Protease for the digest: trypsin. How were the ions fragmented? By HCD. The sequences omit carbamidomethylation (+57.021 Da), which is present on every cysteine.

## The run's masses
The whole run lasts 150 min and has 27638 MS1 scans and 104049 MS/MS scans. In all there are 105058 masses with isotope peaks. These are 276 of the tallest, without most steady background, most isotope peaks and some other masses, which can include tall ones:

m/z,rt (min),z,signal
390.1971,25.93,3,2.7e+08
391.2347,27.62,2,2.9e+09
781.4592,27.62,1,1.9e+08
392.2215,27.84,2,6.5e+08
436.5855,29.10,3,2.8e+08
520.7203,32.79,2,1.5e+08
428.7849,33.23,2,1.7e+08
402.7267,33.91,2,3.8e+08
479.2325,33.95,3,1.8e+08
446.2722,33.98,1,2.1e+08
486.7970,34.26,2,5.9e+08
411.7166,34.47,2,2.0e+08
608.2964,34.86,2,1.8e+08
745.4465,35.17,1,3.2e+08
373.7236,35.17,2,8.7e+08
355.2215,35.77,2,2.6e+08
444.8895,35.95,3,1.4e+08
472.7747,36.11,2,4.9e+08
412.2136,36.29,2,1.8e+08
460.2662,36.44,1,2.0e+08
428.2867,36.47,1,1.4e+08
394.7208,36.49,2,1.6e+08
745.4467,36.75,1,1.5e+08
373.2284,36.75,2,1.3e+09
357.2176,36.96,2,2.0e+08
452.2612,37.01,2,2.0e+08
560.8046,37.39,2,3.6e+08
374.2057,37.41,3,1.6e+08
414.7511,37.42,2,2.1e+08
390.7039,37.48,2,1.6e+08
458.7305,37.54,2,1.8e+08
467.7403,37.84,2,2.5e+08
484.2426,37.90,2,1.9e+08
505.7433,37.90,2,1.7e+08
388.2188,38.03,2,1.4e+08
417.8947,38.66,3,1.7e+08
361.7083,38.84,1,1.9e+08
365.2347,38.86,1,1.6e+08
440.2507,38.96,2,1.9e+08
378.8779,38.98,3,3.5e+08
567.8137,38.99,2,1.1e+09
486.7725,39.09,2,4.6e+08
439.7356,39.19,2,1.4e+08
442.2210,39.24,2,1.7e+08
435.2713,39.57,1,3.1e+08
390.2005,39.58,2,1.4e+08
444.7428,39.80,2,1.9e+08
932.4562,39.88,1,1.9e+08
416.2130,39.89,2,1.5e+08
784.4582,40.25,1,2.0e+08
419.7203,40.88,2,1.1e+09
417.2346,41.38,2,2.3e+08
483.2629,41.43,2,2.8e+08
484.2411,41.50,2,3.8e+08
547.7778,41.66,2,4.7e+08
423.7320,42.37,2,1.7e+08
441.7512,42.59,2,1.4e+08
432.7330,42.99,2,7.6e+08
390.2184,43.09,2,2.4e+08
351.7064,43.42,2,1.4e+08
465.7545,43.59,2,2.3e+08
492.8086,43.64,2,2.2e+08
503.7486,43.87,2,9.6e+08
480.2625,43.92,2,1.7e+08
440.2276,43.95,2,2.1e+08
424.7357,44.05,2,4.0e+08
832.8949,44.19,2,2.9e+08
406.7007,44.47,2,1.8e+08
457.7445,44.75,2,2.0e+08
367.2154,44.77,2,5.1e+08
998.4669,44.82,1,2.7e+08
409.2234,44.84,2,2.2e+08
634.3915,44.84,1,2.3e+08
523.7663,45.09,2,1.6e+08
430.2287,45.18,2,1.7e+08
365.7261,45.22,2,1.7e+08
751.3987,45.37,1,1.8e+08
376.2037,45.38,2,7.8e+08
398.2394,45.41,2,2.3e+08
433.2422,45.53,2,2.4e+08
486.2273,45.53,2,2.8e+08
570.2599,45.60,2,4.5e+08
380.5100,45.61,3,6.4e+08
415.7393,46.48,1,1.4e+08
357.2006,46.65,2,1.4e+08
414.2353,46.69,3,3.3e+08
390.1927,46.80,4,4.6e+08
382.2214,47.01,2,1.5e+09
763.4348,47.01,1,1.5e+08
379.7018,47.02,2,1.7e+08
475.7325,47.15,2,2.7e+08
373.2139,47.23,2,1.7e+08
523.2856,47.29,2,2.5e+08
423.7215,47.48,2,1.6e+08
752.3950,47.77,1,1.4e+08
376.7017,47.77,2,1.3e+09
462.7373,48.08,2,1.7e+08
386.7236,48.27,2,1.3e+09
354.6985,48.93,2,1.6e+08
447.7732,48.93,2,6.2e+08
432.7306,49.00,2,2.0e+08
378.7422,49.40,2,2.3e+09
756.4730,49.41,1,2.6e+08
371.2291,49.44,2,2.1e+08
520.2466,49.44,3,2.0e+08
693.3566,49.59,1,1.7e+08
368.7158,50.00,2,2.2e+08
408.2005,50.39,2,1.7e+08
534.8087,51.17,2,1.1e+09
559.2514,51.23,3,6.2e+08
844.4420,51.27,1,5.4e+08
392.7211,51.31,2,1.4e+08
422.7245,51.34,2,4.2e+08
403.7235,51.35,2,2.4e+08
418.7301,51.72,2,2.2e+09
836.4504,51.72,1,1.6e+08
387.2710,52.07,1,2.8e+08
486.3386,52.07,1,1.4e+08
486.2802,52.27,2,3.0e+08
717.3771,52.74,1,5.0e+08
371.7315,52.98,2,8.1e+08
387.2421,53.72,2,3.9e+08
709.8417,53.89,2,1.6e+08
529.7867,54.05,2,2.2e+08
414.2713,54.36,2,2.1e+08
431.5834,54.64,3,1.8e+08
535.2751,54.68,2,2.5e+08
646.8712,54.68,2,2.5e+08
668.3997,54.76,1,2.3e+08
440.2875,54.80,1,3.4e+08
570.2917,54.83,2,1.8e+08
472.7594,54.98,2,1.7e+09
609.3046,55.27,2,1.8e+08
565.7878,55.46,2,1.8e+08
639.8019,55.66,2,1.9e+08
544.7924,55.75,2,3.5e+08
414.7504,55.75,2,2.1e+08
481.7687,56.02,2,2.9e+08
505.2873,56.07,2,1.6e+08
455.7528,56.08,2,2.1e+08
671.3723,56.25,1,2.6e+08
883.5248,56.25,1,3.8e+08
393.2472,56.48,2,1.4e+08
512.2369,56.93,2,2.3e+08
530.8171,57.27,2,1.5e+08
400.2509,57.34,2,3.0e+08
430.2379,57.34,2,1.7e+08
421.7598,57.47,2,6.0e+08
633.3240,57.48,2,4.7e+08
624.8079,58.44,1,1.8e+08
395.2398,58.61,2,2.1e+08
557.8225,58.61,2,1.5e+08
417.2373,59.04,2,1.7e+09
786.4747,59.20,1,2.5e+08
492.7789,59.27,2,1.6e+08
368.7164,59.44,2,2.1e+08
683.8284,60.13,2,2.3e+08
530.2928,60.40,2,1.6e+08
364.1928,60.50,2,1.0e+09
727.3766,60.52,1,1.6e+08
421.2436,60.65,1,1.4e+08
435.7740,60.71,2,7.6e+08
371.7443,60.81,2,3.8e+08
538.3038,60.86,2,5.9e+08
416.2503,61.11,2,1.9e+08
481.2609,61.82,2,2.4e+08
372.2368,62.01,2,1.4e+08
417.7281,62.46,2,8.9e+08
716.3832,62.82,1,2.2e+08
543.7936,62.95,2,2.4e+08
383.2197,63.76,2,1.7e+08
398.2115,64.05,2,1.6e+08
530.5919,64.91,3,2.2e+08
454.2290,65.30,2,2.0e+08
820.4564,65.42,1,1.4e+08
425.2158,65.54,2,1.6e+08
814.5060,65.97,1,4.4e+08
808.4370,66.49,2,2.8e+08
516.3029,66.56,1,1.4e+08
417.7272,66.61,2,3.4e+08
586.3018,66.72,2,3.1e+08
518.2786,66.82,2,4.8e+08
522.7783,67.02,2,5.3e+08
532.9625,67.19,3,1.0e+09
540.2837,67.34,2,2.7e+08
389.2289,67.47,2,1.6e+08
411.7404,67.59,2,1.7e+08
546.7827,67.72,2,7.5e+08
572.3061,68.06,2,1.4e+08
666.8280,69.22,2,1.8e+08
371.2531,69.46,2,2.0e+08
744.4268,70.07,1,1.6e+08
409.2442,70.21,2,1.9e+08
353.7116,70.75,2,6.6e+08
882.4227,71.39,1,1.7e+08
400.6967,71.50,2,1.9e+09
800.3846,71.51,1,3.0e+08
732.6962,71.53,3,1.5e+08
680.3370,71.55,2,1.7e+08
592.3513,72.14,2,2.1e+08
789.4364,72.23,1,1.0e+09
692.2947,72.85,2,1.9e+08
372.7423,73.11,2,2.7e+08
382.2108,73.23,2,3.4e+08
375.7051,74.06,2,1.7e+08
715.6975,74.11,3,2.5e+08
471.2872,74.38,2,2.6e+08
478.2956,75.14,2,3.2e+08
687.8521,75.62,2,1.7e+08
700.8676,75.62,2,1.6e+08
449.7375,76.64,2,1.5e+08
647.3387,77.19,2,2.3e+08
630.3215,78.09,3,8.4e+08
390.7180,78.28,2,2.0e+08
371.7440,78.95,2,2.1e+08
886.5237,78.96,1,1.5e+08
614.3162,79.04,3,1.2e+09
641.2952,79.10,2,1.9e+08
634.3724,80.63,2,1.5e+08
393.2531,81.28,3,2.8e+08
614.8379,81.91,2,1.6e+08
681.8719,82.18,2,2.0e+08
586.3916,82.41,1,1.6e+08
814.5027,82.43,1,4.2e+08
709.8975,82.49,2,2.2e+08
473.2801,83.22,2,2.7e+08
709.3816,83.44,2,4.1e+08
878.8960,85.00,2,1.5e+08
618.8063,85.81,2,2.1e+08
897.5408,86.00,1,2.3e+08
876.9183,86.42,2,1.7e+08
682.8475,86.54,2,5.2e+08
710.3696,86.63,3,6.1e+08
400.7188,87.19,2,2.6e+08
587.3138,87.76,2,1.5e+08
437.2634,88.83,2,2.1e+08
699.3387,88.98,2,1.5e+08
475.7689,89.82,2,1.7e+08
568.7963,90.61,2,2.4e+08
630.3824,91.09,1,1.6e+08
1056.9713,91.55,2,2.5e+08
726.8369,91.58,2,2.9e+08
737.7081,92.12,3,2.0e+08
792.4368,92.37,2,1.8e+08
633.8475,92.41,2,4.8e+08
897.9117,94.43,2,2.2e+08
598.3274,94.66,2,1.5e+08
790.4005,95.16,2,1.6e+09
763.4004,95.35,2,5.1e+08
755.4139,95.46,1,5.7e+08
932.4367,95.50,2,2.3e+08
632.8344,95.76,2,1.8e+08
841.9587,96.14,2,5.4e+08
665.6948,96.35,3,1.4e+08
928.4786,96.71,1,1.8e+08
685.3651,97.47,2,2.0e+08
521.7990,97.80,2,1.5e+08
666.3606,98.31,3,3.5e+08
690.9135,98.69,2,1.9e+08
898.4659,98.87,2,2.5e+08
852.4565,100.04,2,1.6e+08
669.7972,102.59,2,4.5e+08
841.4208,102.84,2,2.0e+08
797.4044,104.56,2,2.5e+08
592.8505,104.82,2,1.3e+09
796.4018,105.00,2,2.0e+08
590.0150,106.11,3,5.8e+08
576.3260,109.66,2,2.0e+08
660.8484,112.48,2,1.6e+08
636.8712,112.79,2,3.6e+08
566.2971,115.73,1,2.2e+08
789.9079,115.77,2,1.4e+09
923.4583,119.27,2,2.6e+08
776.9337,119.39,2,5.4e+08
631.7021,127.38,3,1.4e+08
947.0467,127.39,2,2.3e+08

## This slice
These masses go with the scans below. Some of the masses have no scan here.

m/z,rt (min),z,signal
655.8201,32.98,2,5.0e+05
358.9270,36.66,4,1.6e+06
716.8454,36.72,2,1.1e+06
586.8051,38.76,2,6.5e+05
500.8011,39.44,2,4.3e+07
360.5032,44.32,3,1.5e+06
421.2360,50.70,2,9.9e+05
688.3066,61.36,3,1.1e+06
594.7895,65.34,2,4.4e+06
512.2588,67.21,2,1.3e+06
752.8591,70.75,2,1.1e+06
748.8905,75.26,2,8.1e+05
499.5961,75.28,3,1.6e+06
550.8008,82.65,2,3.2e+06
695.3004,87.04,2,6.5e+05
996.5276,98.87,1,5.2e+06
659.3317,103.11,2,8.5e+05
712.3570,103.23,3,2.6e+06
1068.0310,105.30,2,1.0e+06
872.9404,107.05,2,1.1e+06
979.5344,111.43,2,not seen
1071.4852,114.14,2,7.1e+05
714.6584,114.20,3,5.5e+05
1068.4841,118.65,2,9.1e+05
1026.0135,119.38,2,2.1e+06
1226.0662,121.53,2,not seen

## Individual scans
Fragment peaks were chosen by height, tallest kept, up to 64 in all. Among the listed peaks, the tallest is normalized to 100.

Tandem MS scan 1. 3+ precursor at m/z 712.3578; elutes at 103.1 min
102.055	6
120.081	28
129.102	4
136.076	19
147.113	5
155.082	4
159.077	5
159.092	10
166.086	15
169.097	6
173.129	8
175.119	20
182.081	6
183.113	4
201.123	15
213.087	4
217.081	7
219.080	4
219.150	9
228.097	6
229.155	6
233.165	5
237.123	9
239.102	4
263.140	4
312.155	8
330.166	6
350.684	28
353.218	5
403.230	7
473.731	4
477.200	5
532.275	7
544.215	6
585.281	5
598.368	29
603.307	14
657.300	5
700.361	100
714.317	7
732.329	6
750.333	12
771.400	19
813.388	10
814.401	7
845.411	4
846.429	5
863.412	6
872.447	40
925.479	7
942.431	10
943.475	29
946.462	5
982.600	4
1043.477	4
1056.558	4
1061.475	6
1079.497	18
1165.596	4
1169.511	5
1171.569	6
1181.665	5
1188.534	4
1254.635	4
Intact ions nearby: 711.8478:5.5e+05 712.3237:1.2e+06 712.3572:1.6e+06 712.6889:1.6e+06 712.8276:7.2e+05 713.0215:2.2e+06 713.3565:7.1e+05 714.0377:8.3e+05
Interpretation: ISETTAM[Oxidation]ITDIATAPAEIDR, 99%
Fragment annotation: 175.119 [y1], 403.230 [y3], 532.275 [y4], 700.361 [y6], 350.684 [y6++], 771.400 [y7], 872.447 [y8], 943.475 [y9], 1056.558 [y10], 201.123 [b2], 330.166 [b3], 750.333 [b7], 863.412 [b8], 1079.497 [b10], 925.479 [y9-H2O], 1254.635 [y12-H2O], 183.113 [b2-H2O], 312.155 [b3-H2O], 732.329 [b7-H2O], 845.411 [b8-H2O], 946.462 [b9-H2O], 1061.475 [b10-H2O], 173.129 [a2], 169.097 [AP internal], 217.081 [SE internal], 219.080 [AM[Oxidation] internal], 477.200 [M[Oxidation]ITD internal], 102.055 [immonium E]

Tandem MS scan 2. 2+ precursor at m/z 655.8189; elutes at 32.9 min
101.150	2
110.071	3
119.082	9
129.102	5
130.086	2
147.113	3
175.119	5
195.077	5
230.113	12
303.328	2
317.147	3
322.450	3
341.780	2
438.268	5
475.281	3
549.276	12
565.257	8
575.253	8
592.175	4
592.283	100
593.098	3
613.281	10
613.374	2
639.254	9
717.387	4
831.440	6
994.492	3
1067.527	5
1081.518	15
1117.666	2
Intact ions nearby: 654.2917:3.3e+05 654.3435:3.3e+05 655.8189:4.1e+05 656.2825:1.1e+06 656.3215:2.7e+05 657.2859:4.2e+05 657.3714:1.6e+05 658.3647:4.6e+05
Interpretation: TQSYNNQNTLK, 99%
Fragment annotation: 147.113 [y1], 475.281 [y4], 717.387 [y6], 831.440 [y7], 994.492 [y8], 1081.518 [y9], 230.113 [b2], 317.147 [b3], 129.102 [y1-H2O], 130.086 [y1-NH3]

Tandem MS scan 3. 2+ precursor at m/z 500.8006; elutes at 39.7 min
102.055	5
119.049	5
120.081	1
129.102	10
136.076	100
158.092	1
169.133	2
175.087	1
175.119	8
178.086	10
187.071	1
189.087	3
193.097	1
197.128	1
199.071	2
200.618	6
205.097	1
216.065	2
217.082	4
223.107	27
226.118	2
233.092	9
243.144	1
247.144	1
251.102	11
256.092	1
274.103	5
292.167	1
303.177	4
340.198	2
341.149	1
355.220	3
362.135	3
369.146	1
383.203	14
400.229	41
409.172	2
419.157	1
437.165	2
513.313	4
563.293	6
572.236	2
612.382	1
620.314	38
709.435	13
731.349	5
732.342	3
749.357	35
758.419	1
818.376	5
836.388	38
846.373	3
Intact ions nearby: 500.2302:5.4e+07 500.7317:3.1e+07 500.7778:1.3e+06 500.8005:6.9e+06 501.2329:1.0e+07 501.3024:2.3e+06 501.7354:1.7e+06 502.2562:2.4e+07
Interpretation: YKPVAVPAR, 50%
Fragment annotation: 175.119 [y1], 513.313 [y5], 612.382 [y6], 709.435 [y7], 355.220 [y7++], 292.167 [b2], 158.092 [y1-NH3], 136.076 [immonium Y]

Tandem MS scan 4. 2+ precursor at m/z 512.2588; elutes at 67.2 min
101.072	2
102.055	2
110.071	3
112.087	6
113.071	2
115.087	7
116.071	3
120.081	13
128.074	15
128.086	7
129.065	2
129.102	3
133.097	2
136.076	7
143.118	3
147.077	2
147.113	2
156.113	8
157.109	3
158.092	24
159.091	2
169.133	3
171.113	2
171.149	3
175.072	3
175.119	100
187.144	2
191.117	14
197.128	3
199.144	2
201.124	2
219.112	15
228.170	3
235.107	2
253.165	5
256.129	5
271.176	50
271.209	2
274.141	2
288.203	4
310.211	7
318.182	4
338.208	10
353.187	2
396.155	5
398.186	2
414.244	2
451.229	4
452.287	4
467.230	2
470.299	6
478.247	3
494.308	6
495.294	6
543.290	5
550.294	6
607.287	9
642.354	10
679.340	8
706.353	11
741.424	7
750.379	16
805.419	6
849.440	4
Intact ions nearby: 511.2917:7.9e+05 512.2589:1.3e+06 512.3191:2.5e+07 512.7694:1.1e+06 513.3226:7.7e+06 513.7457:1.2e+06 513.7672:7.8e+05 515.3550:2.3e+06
Interpretation: SSVAEVFER, 99%
Fragment annotation: 175.119 [y1], 451.229 [y3], 550.294 [y4], 679.340 [y5], 750.379 [y6], 849.440 [y7], 175.072 [b2], 274.141 [b3], 157.109 [y1-H2O], 158.092 [y1-NH3], 256.129 [b3-H2O], 147.077 [a2], 102.055 [immonium E], 112.087 [immonium R-NH3], 120.081 [immonium F]

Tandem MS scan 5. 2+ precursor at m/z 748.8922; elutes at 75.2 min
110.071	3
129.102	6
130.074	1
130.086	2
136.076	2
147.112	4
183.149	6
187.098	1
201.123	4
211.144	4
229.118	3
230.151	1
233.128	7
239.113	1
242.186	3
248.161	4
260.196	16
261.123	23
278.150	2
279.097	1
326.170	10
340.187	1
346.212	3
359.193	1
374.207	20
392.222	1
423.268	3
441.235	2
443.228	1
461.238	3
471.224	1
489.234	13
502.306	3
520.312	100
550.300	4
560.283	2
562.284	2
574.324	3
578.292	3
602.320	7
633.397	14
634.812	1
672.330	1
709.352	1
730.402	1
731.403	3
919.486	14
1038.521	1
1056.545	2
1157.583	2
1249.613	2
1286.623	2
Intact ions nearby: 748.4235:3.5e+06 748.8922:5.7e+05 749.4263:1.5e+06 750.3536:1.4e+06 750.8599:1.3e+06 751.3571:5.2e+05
Interpretation: PIETHPLFNAETK, 99%
Fragment annotation: 147.112 [y1], 248.161 [y2], 562.284 [y5], 709.352 [y6], 919.486 [y8], 1056.545 [y9], 1157.583 [y10], 1286.623 [y11], 211.144 [b2], 340.187 [b3], 441.235 [b4], 578.292 [b5], 1249.613 [b11], 129.102 [y1-H2O], 130.086 [y1-NH3], 230.151 [y2-H2O], 359.193 [y3-H2O], 1038.521 [y9-H2O], 634.812 [y11-H2O++], 560.283 [b5-H2O], 183.149 [a2], 550.300 [a5], 110.071 [immonium H]

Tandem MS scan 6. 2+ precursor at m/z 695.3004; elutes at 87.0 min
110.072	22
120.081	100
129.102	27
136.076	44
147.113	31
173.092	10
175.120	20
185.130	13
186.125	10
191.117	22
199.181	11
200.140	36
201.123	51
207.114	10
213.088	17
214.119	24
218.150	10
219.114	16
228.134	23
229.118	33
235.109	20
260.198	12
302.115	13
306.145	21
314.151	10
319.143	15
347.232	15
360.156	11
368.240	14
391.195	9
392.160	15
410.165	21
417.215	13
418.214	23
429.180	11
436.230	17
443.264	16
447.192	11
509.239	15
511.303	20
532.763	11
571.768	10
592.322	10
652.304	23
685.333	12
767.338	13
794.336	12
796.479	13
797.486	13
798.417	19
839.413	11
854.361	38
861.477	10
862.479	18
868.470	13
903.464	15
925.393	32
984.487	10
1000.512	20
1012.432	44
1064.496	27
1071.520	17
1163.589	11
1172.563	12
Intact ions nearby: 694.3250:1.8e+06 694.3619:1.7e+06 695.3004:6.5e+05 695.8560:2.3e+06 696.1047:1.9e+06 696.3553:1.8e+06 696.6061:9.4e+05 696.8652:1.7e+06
Interpretation: [Acetyl]-STFSASDFNSER, 99%
Fragment annotation: 175.120 [y1], 391.195 [y3], 652.304 [y5], 767.338 [y6], 854.361 [y7], 925.393 [y8], 1012.432 [y9], 213.088 [b2-H2O], 360.156 [b3-H2O], 447.192 [b4-H2O], 306.145 [FSA internal], 120.081 [immonium F]

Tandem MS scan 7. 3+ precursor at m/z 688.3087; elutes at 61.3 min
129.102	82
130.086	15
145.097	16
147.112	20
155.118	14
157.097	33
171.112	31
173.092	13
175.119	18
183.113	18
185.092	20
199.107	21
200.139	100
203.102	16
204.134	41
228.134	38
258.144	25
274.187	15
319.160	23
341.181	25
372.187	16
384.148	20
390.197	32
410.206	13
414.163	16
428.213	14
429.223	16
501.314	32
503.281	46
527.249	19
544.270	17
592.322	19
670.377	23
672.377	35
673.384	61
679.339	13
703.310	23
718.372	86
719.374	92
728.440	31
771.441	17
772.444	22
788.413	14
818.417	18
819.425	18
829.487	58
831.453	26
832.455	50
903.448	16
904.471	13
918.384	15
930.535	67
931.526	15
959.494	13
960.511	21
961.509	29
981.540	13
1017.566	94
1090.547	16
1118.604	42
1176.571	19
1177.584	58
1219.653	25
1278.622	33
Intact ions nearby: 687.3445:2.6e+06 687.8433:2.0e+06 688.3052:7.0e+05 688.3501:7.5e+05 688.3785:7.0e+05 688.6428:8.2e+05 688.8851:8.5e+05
Interpretation: NLDTNKDDEDDDGILADGK, 99%
Fragment annotation: 147.112 [y1], 204.134 [y2], 319.160 [y3], 390.197 [y4], 503.281 [y5], 673.384 [y7], 788.413 [y8], 903.448 [y9], 918.384 [y17++], 228.134 [b2], 129.102 [y1-H2O], 130.086 [y1-NH3], 372.187 [y4-H2O], 200.139 [a2]

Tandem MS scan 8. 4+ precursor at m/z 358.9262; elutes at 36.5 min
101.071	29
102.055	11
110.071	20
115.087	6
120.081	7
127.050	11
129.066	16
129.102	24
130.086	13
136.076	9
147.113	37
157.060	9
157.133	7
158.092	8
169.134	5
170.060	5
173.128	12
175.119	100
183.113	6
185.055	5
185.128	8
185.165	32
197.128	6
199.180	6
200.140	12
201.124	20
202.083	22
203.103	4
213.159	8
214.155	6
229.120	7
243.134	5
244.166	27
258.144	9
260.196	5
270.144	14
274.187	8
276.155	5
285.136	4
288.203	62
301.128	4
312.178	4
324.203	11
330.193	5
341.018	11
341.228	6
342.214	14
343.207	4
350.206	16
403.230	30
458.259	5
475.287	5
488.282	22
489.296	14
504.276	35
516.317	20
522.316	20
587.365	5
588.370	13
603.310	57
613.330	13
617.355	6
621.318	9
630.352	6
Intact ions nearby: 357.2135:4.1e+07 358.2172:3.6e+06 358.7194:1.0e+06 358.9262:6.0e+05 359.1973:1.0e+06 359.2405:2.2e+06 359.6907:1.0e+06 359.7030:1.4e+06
Interpretation: GDITEEEHPIHR, 90%
Fragment annotation: 175.119 [y1], 312.178 [y2], 522.316 [y4], 330.193 [y5++], 158.092 [y1-NH3], 258.144 [a3], 102.055 [immonium E], 110.071 [immonium H]

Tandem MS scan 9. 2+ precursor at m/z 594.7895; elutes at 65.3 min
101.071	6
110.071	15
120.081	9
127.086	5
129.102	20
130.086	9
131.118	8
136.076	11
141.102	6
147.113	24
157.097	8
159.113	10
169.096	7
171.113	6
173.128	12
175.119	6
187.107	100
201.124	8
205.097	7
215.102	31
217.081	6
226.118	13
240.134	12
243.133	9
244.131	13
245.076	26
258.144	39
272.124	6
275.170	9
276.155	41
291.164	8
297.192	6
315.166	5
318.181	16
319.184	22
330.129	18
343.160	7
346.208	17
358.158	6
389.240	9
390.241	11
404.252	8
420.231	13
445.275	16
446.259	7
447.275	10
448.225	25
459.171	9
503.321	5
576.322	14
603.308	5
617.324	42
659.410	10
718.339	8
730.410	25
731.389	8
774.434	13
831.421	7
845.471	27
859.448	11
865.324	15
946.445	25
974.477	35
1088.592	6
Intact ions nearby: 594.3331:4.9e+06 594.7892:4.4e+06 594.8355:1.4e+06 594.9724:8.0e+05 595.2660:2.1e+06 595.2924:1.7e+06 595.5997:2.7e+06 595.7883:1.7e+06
Interpretation: DVDELGDVAQK, 99%
Fragment annotation: 147.113 [y1], 275.170 [y2], 346.208 [y3], 445.275 [y4], 617.324 [y6], 730.410 [y7], 859.448 [y8], 974.477 [y9], 215.102 [b2], 330.129 [b3], 459.171 [b4], 129.102 [y1-H2O], 130.086 [y1-NH3], 258.144 [y2-NH3], 187.107 [a2], 171.113 [LG internal], 217.081 [DE-CO internal], 243.133 [EL internal], 245.076 [DE internal], 272.124 [GDV internal], 343.160 [GDVA internal], 358.158 [DEL internal], 101.071 [immonium Q]

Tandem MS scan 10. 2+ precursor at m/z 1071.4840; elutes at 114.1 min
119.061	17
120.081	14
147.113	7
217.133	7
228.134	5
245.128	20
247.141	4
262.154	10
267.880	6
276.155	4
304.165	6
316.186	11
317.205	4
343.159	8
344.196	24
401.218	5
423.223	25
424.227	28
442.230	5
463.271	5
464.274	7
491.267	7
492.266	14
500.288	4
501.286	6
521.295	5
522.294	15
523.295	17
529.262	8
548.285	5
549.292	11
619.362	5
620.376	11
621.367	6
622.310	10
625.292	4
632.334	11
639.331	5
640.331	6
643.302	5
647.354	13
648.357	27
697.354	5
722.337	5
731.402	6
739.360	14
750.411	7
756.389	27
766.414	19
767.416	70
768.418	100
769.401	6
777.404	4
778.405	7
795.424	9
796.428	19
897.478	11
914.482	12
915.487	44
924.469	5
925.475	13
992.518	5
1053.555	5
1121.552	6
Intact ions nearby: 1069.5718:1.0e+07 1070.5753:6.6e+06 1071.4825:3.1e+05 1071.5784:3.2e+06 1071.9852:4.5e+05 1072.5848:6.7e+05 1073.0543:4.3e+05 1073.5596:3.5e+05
Interpretation: ASNEFDDELENFVGNSNLK, 90%
Fragment annotation: 147.113 [y1], 632.334 [y6], 731.402 [y7], 992.518 [y9], 1121.552 [y10], 120.081 [immonium F]

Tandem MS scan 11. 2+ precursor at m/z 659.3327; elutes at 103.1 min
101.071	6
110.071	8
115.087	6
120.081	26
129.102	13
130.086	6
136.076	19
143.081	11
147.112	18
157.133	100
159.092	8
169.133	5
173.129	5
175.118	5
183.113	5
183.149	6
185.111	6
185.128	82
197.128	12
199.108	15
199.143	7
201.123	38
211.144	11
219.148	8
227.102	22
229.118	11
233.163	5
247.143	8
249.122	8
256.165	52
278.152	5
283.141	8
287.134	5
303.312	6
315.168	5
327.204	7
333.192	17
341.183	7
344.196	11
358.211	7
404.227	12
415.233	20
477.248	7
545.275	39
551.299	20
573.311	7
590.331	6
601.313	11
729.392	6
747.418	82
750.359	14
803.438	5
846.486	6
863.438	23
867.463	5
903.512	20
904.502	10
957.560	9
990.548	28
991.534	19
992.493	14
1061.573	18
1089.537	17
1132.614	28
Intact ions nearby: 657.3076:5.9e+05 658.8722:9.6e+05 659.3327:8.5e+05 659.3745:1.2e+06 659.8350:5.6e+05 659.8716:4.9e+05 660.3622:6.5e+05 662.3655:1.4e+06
Interpretation: DLPELCIAQMK, 99%
Fragment annotation: 147.112 [y1], 278.152 [y2], 477.248 [y4], 590.331 [y5], 750.359 [y6], 863.438 [y7], 992.493 [y8], 1089.537 [y9], 545.275 [y9++], 229.118 [b2], 129.102 [y1-H2O], 130.086 [y1-NH3], 573.311 [y5-NH3], 201.123 [a2], 101.071 [immonium Q]

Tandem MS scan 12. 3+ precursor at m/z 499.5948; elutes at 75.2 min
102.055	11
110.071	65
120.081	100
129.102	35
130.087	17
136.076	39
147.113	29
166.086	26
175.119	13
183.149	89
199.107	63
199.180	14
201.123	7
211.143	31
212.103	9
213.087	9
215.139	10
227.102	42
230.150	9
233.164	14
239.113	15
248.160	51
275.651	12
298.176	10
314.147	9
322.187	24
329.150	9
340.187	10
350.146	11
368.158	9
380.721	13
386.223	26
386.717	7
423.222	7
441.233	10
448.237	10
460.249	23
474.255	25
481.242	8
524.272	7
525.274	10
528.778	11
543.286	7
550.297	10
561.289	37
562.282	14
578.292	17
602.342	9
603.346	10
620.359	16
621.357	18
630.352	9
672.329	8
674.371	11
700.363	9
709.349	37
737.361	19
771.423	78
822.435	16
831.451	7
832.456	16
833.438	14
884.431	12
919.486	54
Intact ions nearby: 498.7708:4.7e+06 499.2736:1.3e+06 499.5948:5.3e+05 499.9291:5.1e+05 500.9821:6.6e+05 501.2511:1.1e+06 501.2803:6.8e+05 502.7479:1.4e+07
Same neutral mass as scan 5, at another charge and at about the same time. The peaks in common include scan 5's b3, b4, b5, y1, y2, y5, y6 and y8.
Interpretation: PIETHPLFNAETK, 99%
Fragment annotation: 147.113 [y1], 248.160 [y2], 448.237 [y4], 562.282 [y5], 709.349 [y6], 822.435 [y7], 919.486 [y8], 460.249 [y8++], 528.778 [y9++], 700.363 [y12++], 211.143 [b2], 340.187 [b3], 441.233 [b4], 578.292 [b5], 525.274 [b9++], 129.102 [y1-H2O], 130.087 [y1-NH3], 230.150 [y2-H2O], 423.222 [b4-H2O], 183.149 [a2], 550.297 [a5], 239.113 [TH internal], 350.146 [ETH-H2O internal], 368.158 [ETH internal], 481.242 [IETH internal], 102.055 [immonium E], 110.071 [immonium H], 120.081 [immonium F]

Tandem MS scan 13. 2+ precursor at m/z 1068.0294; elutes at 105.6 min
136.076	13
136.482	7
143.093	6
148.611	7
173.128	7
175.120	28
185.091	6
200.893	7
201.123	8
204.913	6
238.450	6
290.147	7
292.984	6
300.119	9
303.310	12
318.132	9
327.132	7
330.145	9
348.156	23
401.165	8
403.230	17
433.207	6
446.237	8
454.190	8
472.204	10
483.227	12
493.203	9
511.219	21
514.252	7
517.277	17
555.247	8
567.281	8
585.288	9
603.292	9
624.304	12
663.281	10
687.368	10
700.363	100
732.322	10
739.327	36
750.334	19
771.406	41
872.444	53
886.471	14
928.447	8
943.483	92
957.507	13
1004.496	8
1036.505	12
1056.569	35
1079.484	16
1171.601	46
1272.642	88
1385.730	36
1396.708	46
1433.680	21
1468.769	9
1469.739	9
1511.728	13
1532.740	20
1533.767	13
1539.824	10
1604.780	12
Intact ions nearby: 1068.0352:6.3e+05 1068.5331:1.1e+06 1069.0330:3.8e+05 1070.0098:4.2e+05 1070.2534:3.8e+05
Same neutral mass as scan 1, in a different charge state, but 2 min later. The peaks in common include that scan's b10, y1, y3, y6, y7, y8, y9 and y10.
Interpretation: ISETTAM[Oxidation]ITDIATAPAEIDR, 99%
Fragment annotation: 175.120 [y1], 290.147 [y2], 403.230 [y3], 700.363 [y6], 771.406 [y7], 872.444 [y8], 943.483 [y9], 1056.569 [y10], 1171.601 [y11], 1272.642 [y12], 1385.730 [y13], 201.123 [b2], 603.292 [b6], 750.334 [b7], 1079.484 [b10], 1532.740 [b15], 1468.769 [y14-CH4SO], 514.252 [b5-H2O], 585.288 [b6-H2O], 732.322 [b7-H2O], 173.128 [a2], 300.119 [SET-H2O internal], 318.132 [SET internal]

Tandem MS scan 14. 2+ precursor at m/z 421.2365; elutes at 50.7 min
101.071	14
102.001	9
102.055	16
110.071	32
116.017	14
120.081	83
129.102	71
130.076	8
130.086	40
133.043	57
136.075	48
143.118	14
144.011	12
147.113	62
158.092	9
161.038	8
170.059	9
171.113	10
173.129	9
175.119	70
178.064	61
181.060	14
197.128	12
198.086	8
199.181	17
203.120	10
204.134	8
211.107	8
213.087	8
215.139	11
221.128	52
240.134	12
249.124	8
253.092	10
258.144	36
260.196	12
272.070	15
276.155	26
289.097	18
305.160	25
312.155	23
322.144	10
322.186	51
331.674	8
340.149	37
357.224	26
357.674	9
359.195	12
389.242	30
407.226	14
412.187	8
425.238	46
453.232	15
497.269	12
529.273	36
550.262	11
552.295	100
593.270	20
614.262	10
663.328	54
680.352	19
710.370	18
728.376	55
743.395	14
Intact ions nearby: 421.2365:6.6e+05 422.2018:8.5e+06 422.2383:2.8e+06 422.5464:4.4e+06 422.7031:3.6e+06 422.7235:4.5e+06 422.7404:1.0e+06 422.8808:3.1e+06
Interpretation: LD[Dehydrated]ELEIK, 80%; else LDE[Dehydrated]LEIK, 10%
The peaks do not settle the modification site.
Fragment annotation, assuming the first: 147.113 [y1], 260.196 [y2], 389.242 [y3], 728.376 [y6], 211.107 [b2], 340.149 [b3], 453.232 [b4], 129.102 [y1-H2O], 130.086 [y1-NH3], 710.370 [y6-H2O], 322.144 [b3-H2O], 312.155 [a3], 425.238 [a4], 102.055 [immonium E]

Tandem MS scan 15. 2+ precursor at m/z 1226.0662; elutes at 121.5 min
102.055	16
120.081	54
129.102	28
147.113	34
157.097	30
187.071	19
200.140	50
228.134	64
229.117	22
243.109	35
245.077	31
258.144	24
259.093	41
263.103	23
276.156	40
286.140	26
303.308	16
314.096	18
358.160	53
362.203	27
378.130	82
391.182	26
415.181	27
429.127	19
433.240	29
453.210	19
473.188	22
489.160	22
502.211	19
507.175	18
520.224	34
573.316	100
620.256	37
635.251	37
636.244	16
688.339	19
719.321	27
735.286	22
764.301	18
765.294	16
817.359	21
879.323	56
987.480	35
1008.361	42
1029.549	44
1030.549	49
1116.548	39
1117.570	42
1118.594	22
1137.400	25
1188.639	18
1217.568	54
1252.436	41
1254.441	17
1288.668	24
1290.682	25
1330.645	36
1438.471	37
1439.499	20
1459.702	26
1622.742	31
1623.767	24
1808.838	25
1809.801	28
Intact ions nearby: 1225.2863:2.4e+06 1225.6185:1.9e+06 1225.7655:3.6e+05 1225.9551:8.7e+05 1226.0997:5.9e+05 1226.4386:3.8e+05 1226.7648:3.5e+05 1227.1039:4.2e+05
Interpretation: GVEEVEGEYELTEAVEDGPRPF, 99%
Fragment annotation: 573.316 [y5], 688.339 [y6], 987.480 [y9], 1116.548 [y10], 1217.568 [y11], 1330.645 [y12], 1459.702 [y13], 1622.742 [y14], 1808.838 [y16], 157.097 [b2], 286.140 [b3], 415.181 [b4], 129.102 [a2], 258.144 [a3], 358.160 [VEE internal], 102.055 [immonium E], 120.081 [immonium F]

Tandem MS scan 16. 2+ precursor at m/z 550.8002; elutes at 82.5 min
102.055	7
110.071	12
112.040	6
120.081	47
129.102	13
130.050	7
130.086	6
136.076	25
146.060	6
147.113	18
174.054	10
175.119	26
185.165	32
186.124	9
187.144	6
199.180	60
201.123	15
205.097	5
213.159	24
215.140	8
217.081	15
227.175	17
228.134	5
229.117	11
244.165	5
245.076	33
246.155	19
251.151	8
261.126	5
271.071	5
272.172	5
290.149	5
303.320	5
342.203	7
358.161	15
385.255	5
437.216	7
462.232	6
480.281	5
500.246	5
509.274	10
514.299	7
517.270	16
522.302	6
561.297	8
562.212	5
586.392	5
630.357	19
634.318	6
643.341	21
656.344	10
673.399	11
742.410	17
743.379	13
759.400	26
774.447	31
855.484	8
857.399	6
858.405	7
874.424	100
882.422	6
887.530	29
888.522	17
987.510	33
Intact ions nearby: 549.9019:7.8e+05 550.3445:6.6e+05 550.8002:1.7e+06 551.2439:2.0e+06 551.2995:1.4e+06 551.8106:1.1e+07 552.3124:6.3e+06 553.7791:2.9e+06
Interpretation: ILDEINLDR, 99%
Fragment annotation: 175.119 [y1], 290.149 [y2], 517.270 [y4], 630.357 [y5], 759.400 [y6], 874.424 [y7], 987.510 [y8], 227.175 [b2], 342.203 [b3], 500.246 [y4-NH3], 857.399 [y7-NH3], 199.180 [a2], 358.161 [LDE internal], 102.055 [immonium E]

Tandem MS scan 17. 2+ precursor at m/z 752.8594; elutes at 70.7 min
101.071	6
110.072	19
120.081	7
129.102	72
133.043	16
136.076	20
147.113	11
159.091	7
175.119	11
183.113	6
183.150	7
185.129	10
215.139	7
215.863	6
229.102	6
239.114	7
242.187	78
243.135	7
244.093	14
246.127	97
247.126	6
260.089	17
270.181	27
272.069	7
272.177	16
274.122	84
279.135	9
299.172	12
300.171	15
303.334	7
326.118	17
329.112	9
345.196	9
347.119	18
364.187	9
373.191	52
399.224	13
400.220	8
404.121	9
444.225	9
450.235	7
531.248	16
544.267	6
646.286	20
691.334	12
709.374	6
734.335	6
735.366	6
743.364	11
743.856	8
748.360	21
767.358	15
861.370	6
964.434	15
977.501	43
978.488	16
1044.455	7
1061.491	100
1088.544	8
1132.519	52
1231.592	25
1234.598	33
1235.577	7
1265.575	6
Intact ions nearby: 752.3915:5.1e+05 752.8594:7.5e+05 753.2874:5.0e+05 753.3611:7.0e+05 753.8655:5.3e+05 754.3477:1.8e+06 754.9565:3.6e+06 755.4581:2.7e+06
Interpretation: CLVAPSEGPNGFEK, 99%
Fragment annotation: 147.113 [y1], 691.334 [y6], 748.360 [y7], 964.434 [y9], 1061.491 [y10], 531.248 [y10++], 1132.519 [y11], 1231.592 [y12], 274.122 [b2], 373.191 [b3], 444.225 [b4], 129.102 [y1-H2O], 1044.455 [y10-NH3], 133.043 [a1], 246.127 [a2], 345.196 [a3], 743.856 [precursor-H2O++], 120.081 [immonium F]

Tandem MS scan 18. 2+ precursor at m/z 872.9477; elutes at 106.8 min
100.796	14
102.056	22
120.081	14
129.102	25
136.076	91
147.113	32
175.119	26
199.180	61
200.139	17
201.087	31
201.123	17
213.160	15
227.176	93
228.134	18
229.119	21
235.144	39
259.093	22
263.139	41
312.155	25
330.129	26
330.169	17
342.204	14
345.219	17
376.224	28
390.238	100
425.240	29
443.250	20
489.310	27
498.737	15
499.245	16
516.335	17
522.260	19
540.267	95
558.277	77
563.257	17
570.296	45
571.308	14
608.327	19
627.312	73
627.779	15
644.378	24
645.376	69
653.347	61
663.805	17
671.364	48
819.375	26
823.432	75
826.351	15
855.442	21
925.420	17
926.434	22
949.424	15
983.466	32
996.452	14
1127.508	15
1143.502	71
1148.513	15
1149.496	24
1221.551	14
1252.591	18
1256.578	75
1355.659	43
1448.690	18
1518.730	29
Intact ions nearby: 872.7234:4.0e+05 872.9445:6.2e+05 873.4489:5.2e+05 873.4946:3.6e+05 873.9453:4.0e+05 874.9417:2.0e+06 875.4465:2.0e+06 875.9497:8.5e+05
Interpretation: LLYVICCPVGPYYK, 99%
Fragment annotation: 147.113 [y1], 570.296 [y4], 627.312 [y5], 823.432 [y7], 983.466 [y8], 1143.502 [y9], 1256.578 [y10], 1355.659 [y11], 1518.730 [y12], 227.176 [b2], 390.238 [b3], 489.310 [b4], 129.102 [y1-H2O], 199.180 [a2], 213.160 [VI internal], 235.144 [YV-CO internal], 263.139 [YV internal], 376.224 [LYV internal], 136.076 [immonium Y]

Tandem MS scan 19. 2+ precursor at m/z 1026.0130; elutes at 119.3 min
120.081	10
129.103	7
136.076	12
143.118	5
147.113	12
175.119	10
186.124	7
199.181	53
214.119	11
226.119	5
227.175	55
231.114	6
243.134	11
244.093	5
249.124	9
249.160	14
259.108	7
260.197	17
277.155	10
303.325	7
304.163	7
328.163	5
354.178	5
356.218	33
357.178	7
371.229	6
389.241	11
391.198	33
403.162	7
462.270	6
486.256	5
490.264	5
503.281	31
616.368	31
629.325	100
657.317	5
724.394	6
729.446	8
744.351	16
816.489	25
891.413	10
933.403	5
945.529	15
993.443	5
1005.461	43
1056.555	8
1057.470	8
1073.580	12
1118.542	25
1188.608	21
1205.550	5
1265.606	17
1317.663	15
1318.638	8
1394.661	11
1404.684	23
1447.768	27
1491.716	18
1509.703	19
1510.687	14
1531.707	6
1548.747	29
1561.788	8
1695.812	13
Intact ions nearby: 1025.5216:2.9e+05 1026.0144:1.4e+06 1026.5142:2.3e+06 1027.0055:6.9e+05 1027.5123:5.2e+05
Interpretation: LLEFGSSEDQESILNELK, 99%
Fragment annotation: 147.113 [y1], 260.197 [y2], 389.241 [y3], 616.368 [y5], 729.446 [y6], 816.489 [y7], 945.529 [y8], 1073.580 [y9], 1188.608 [y10], 1317.663 [y11], 1404.684 [y12], 1491.716 [y13], 1695.812 [y15], 227.175 [b2], 356.218 [b3], 503.281 [b4], 1548.747 [b14], 129.103 [y1-H2O], 371.229 [y3-H2O], 486.256 [y4-NH3], 1056.555 [y9-NH3], 629.325 [b6-H2O], 1531.707 [b14-NH3], 199.181 [a2], 243.134 [LE internal], 244.093 [DQ internal], 357.178 [LNE internal], 120.081 [immonium F]

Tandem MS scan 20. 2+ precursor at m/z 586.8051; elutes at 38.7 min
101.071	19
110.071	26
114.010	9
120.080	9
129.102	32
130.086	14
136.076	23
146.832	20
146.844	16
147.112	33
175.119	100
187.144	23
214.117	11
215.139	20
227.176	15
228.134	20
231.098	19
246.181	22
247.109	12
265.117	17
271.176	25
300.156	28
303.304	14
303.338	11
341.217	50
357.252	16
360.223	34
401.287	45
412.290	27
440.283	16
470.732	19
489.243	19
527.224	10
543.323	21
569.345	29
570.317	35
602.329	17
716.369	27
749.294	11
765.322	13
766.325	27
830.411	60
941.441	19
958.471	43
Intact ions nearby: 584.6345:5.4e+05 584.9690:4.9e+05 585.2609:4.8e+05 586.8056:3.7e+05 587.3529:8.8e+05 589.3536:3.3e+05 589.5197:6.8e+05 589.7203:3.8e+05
Interpretation: ITQNNLENAR, 99%
Fragment annotation: 175.119 [y1], 489.243 [y4], 602.329 [y5], 716.369 [y6], 830.411 [y7], 958.471 [y8], 215.139 [b2], 941.441 [y8-NH3], 470.732 [y8-H2O++], 187.144 [a2], 101.071 [immonium Q]

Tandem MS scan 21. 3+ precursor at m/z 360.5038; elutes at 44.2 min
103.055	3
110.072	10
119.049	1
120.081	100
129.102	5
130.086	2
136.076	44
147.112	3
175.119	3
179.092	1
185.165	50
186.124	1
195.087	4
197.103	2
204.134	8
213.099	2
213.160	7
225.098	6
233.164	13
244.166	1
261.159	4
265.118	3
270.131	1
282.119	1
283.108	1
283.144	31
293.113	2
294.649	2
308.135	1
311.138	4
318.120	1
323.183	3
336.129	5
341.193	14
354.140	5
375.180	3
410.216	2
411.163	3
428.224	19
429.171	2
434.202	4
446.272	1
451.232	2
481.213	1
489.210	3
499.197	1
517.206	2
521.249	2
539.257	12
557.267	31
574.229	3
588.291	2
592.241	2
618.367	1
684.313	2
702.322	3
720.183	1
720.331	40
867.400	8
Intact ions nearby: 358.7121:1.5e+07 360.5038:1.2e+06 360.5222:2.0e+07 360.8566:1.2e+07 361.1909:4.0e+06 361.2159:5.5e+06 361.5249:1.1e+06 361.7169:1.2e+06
Interpretation: TNFEHFER, 70%
Fragment annotation: 175.119 [y1], 451.232 [y3], 588.291 [y4], 294.649 [y4++], 434.202 [y3-NH3], 481.213 [y7-NH3++], 110.072 [immonium H], 120.081 [immonium F]

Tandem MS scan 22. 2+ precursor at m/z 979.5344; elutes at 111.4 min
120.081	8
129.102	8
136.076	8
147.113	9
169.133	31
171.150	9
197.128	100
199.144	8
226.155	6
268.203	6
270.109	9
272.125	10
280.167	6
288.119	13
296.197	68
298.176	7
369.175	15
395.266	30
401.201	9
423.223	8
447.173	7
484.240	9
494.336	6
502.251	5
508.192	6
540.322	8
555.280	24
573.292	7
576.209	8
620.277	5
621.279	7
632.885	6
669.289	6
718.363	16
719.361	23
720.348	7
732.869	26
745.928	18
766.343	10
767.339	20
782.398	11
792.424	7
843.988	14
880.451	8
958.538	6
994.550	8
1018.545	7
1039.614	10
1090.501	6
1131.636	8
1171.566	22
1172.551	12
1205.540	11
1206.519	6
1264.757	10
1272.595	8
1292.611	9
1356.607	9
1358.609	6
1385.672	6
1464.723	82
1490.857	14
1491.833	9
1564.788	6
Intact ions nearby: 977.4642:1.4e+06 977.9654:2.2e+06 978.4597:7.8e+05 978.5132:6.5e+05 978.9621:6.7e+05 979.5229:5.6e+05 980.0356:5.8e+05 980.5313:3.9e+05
Interpretation: VVPVVPSNGDYLTLEDIK, 80%
Fragment annotation: 147.113 [y1], 994.550 [y8], 1464.723 [y13], 732.869 [y13++], 782.398 [y14++], 880.451 [y16++], 199.144 [b2], 296.197 [b3], 395.266 [b4], 494.336 [b5], 129.102 [y1-H2O], 171.150 [a2], 268.203 [a3], 136.076 [immonium Y]

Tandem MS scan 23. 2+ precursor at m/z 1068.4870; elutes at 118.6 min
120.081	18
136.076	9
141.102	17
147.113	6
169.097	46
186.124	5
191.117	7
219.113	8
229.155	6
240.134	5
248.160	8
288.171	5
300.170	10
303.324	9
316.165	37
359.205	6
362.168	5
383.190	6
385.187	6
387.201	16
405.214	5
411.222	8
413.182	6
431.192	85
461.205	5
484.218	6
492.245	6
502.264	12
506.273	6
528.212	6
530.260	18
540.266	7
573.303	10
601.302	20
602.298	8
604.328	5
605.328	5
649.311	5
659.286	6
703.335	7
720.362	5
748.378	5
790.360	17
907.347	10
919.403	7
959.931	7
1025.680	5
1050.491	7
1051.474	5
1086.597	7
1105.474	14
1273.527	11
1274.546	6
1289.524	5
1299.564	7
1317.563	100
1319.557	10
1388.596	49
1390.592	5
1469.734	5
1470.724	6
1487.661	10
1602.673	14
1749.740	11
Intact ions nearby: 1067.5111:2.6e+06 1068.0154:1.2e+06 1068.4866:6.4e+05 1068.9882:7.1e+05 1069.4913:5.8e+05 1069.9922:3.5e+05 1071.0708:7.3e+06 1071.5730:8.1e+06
Interpretation: FAPAFDVAPDWESYEYTK, 99%
Fragment annotation: 147.113 [y1], 248.160 [y2], 411.222 [y3], 540.266 [y4], 703.335 [y5], 790.360 [y6], 919.403 [y7], 1105.474 [y8], 1317.563 [y10], 659.286 [y10++], 1388.596 [y11], 1487.661 [y12], 1602.673 [y13], 1749.740 [y14], 219.113 [b2], 316.165 [b3], 387.201 [b4], 1299.564 [y10-H2O], 191.117 [a2], 288.171 [a3], 359.205 [a4], 141.102 [AP-CO internal], 169.097 [AP internal], 240.134 [APA internal], 362.168 [FDV internal], 383.190 [DVAP internal], 431.192 [PAFD internal], 528.212 [PDWE internal], 530.260 [PAFDV internal], 120.081 [immonium F], 136.076 [immonium Y]

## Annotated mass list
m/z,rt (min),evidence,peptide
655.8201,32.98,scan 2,TQSYNNQNTLK
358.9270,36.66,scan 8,GDITEEEHPIHR
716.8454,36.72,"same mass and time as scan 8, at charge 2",GDITEEEHPIHR
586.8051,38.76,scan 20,ITQNNLENAR
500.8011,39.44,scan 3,YKPVAVPAR (only a guess)
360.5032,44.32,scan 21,TNFEHFER (uncertain)
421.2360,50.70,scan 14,LD[Dehydrated]ELEIK (site uncertain)
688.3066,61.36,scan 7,NLDTNKDDEDDDGILADGK
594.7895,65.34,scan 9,DVDELGDVAQK
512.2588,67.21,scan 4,SSVAEVFER
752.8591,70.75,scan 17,CLVAPSEGPNGFEK
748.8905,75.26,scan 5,PIETHPLFNAETK
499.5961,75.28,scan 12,PIETHPLFNAETK
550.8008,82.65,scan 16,ILDEINLDR
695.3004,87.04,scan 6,[Acetyl]-STFSASDFNSER
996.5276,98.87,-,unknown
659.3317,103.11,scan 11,DLPELCIAQMK
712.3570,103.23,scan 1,ISETTAM[Oxidation]ITDIATAPAEIDR
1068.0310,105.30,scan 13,ISETTAM[Oxidation]ITDIATAPAEIDR
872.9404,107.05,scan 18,LLYVICCPVGPYYK
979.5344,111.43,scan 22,VVPVVPSNGDYLTLEDIK (uncertain)
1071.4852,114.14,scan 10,ASNEFDDELENFVGNSNLK
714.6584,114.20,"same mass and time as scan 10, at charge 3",ASNEFDDELENFVGNSNLK
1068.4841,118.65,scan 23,FAPAFDVAPDWESYEYTK
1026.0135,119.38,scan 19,LLEFGSSEDQESILNELK
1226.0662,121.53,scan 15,GVEEVEGEYELTEAVEDGPRPF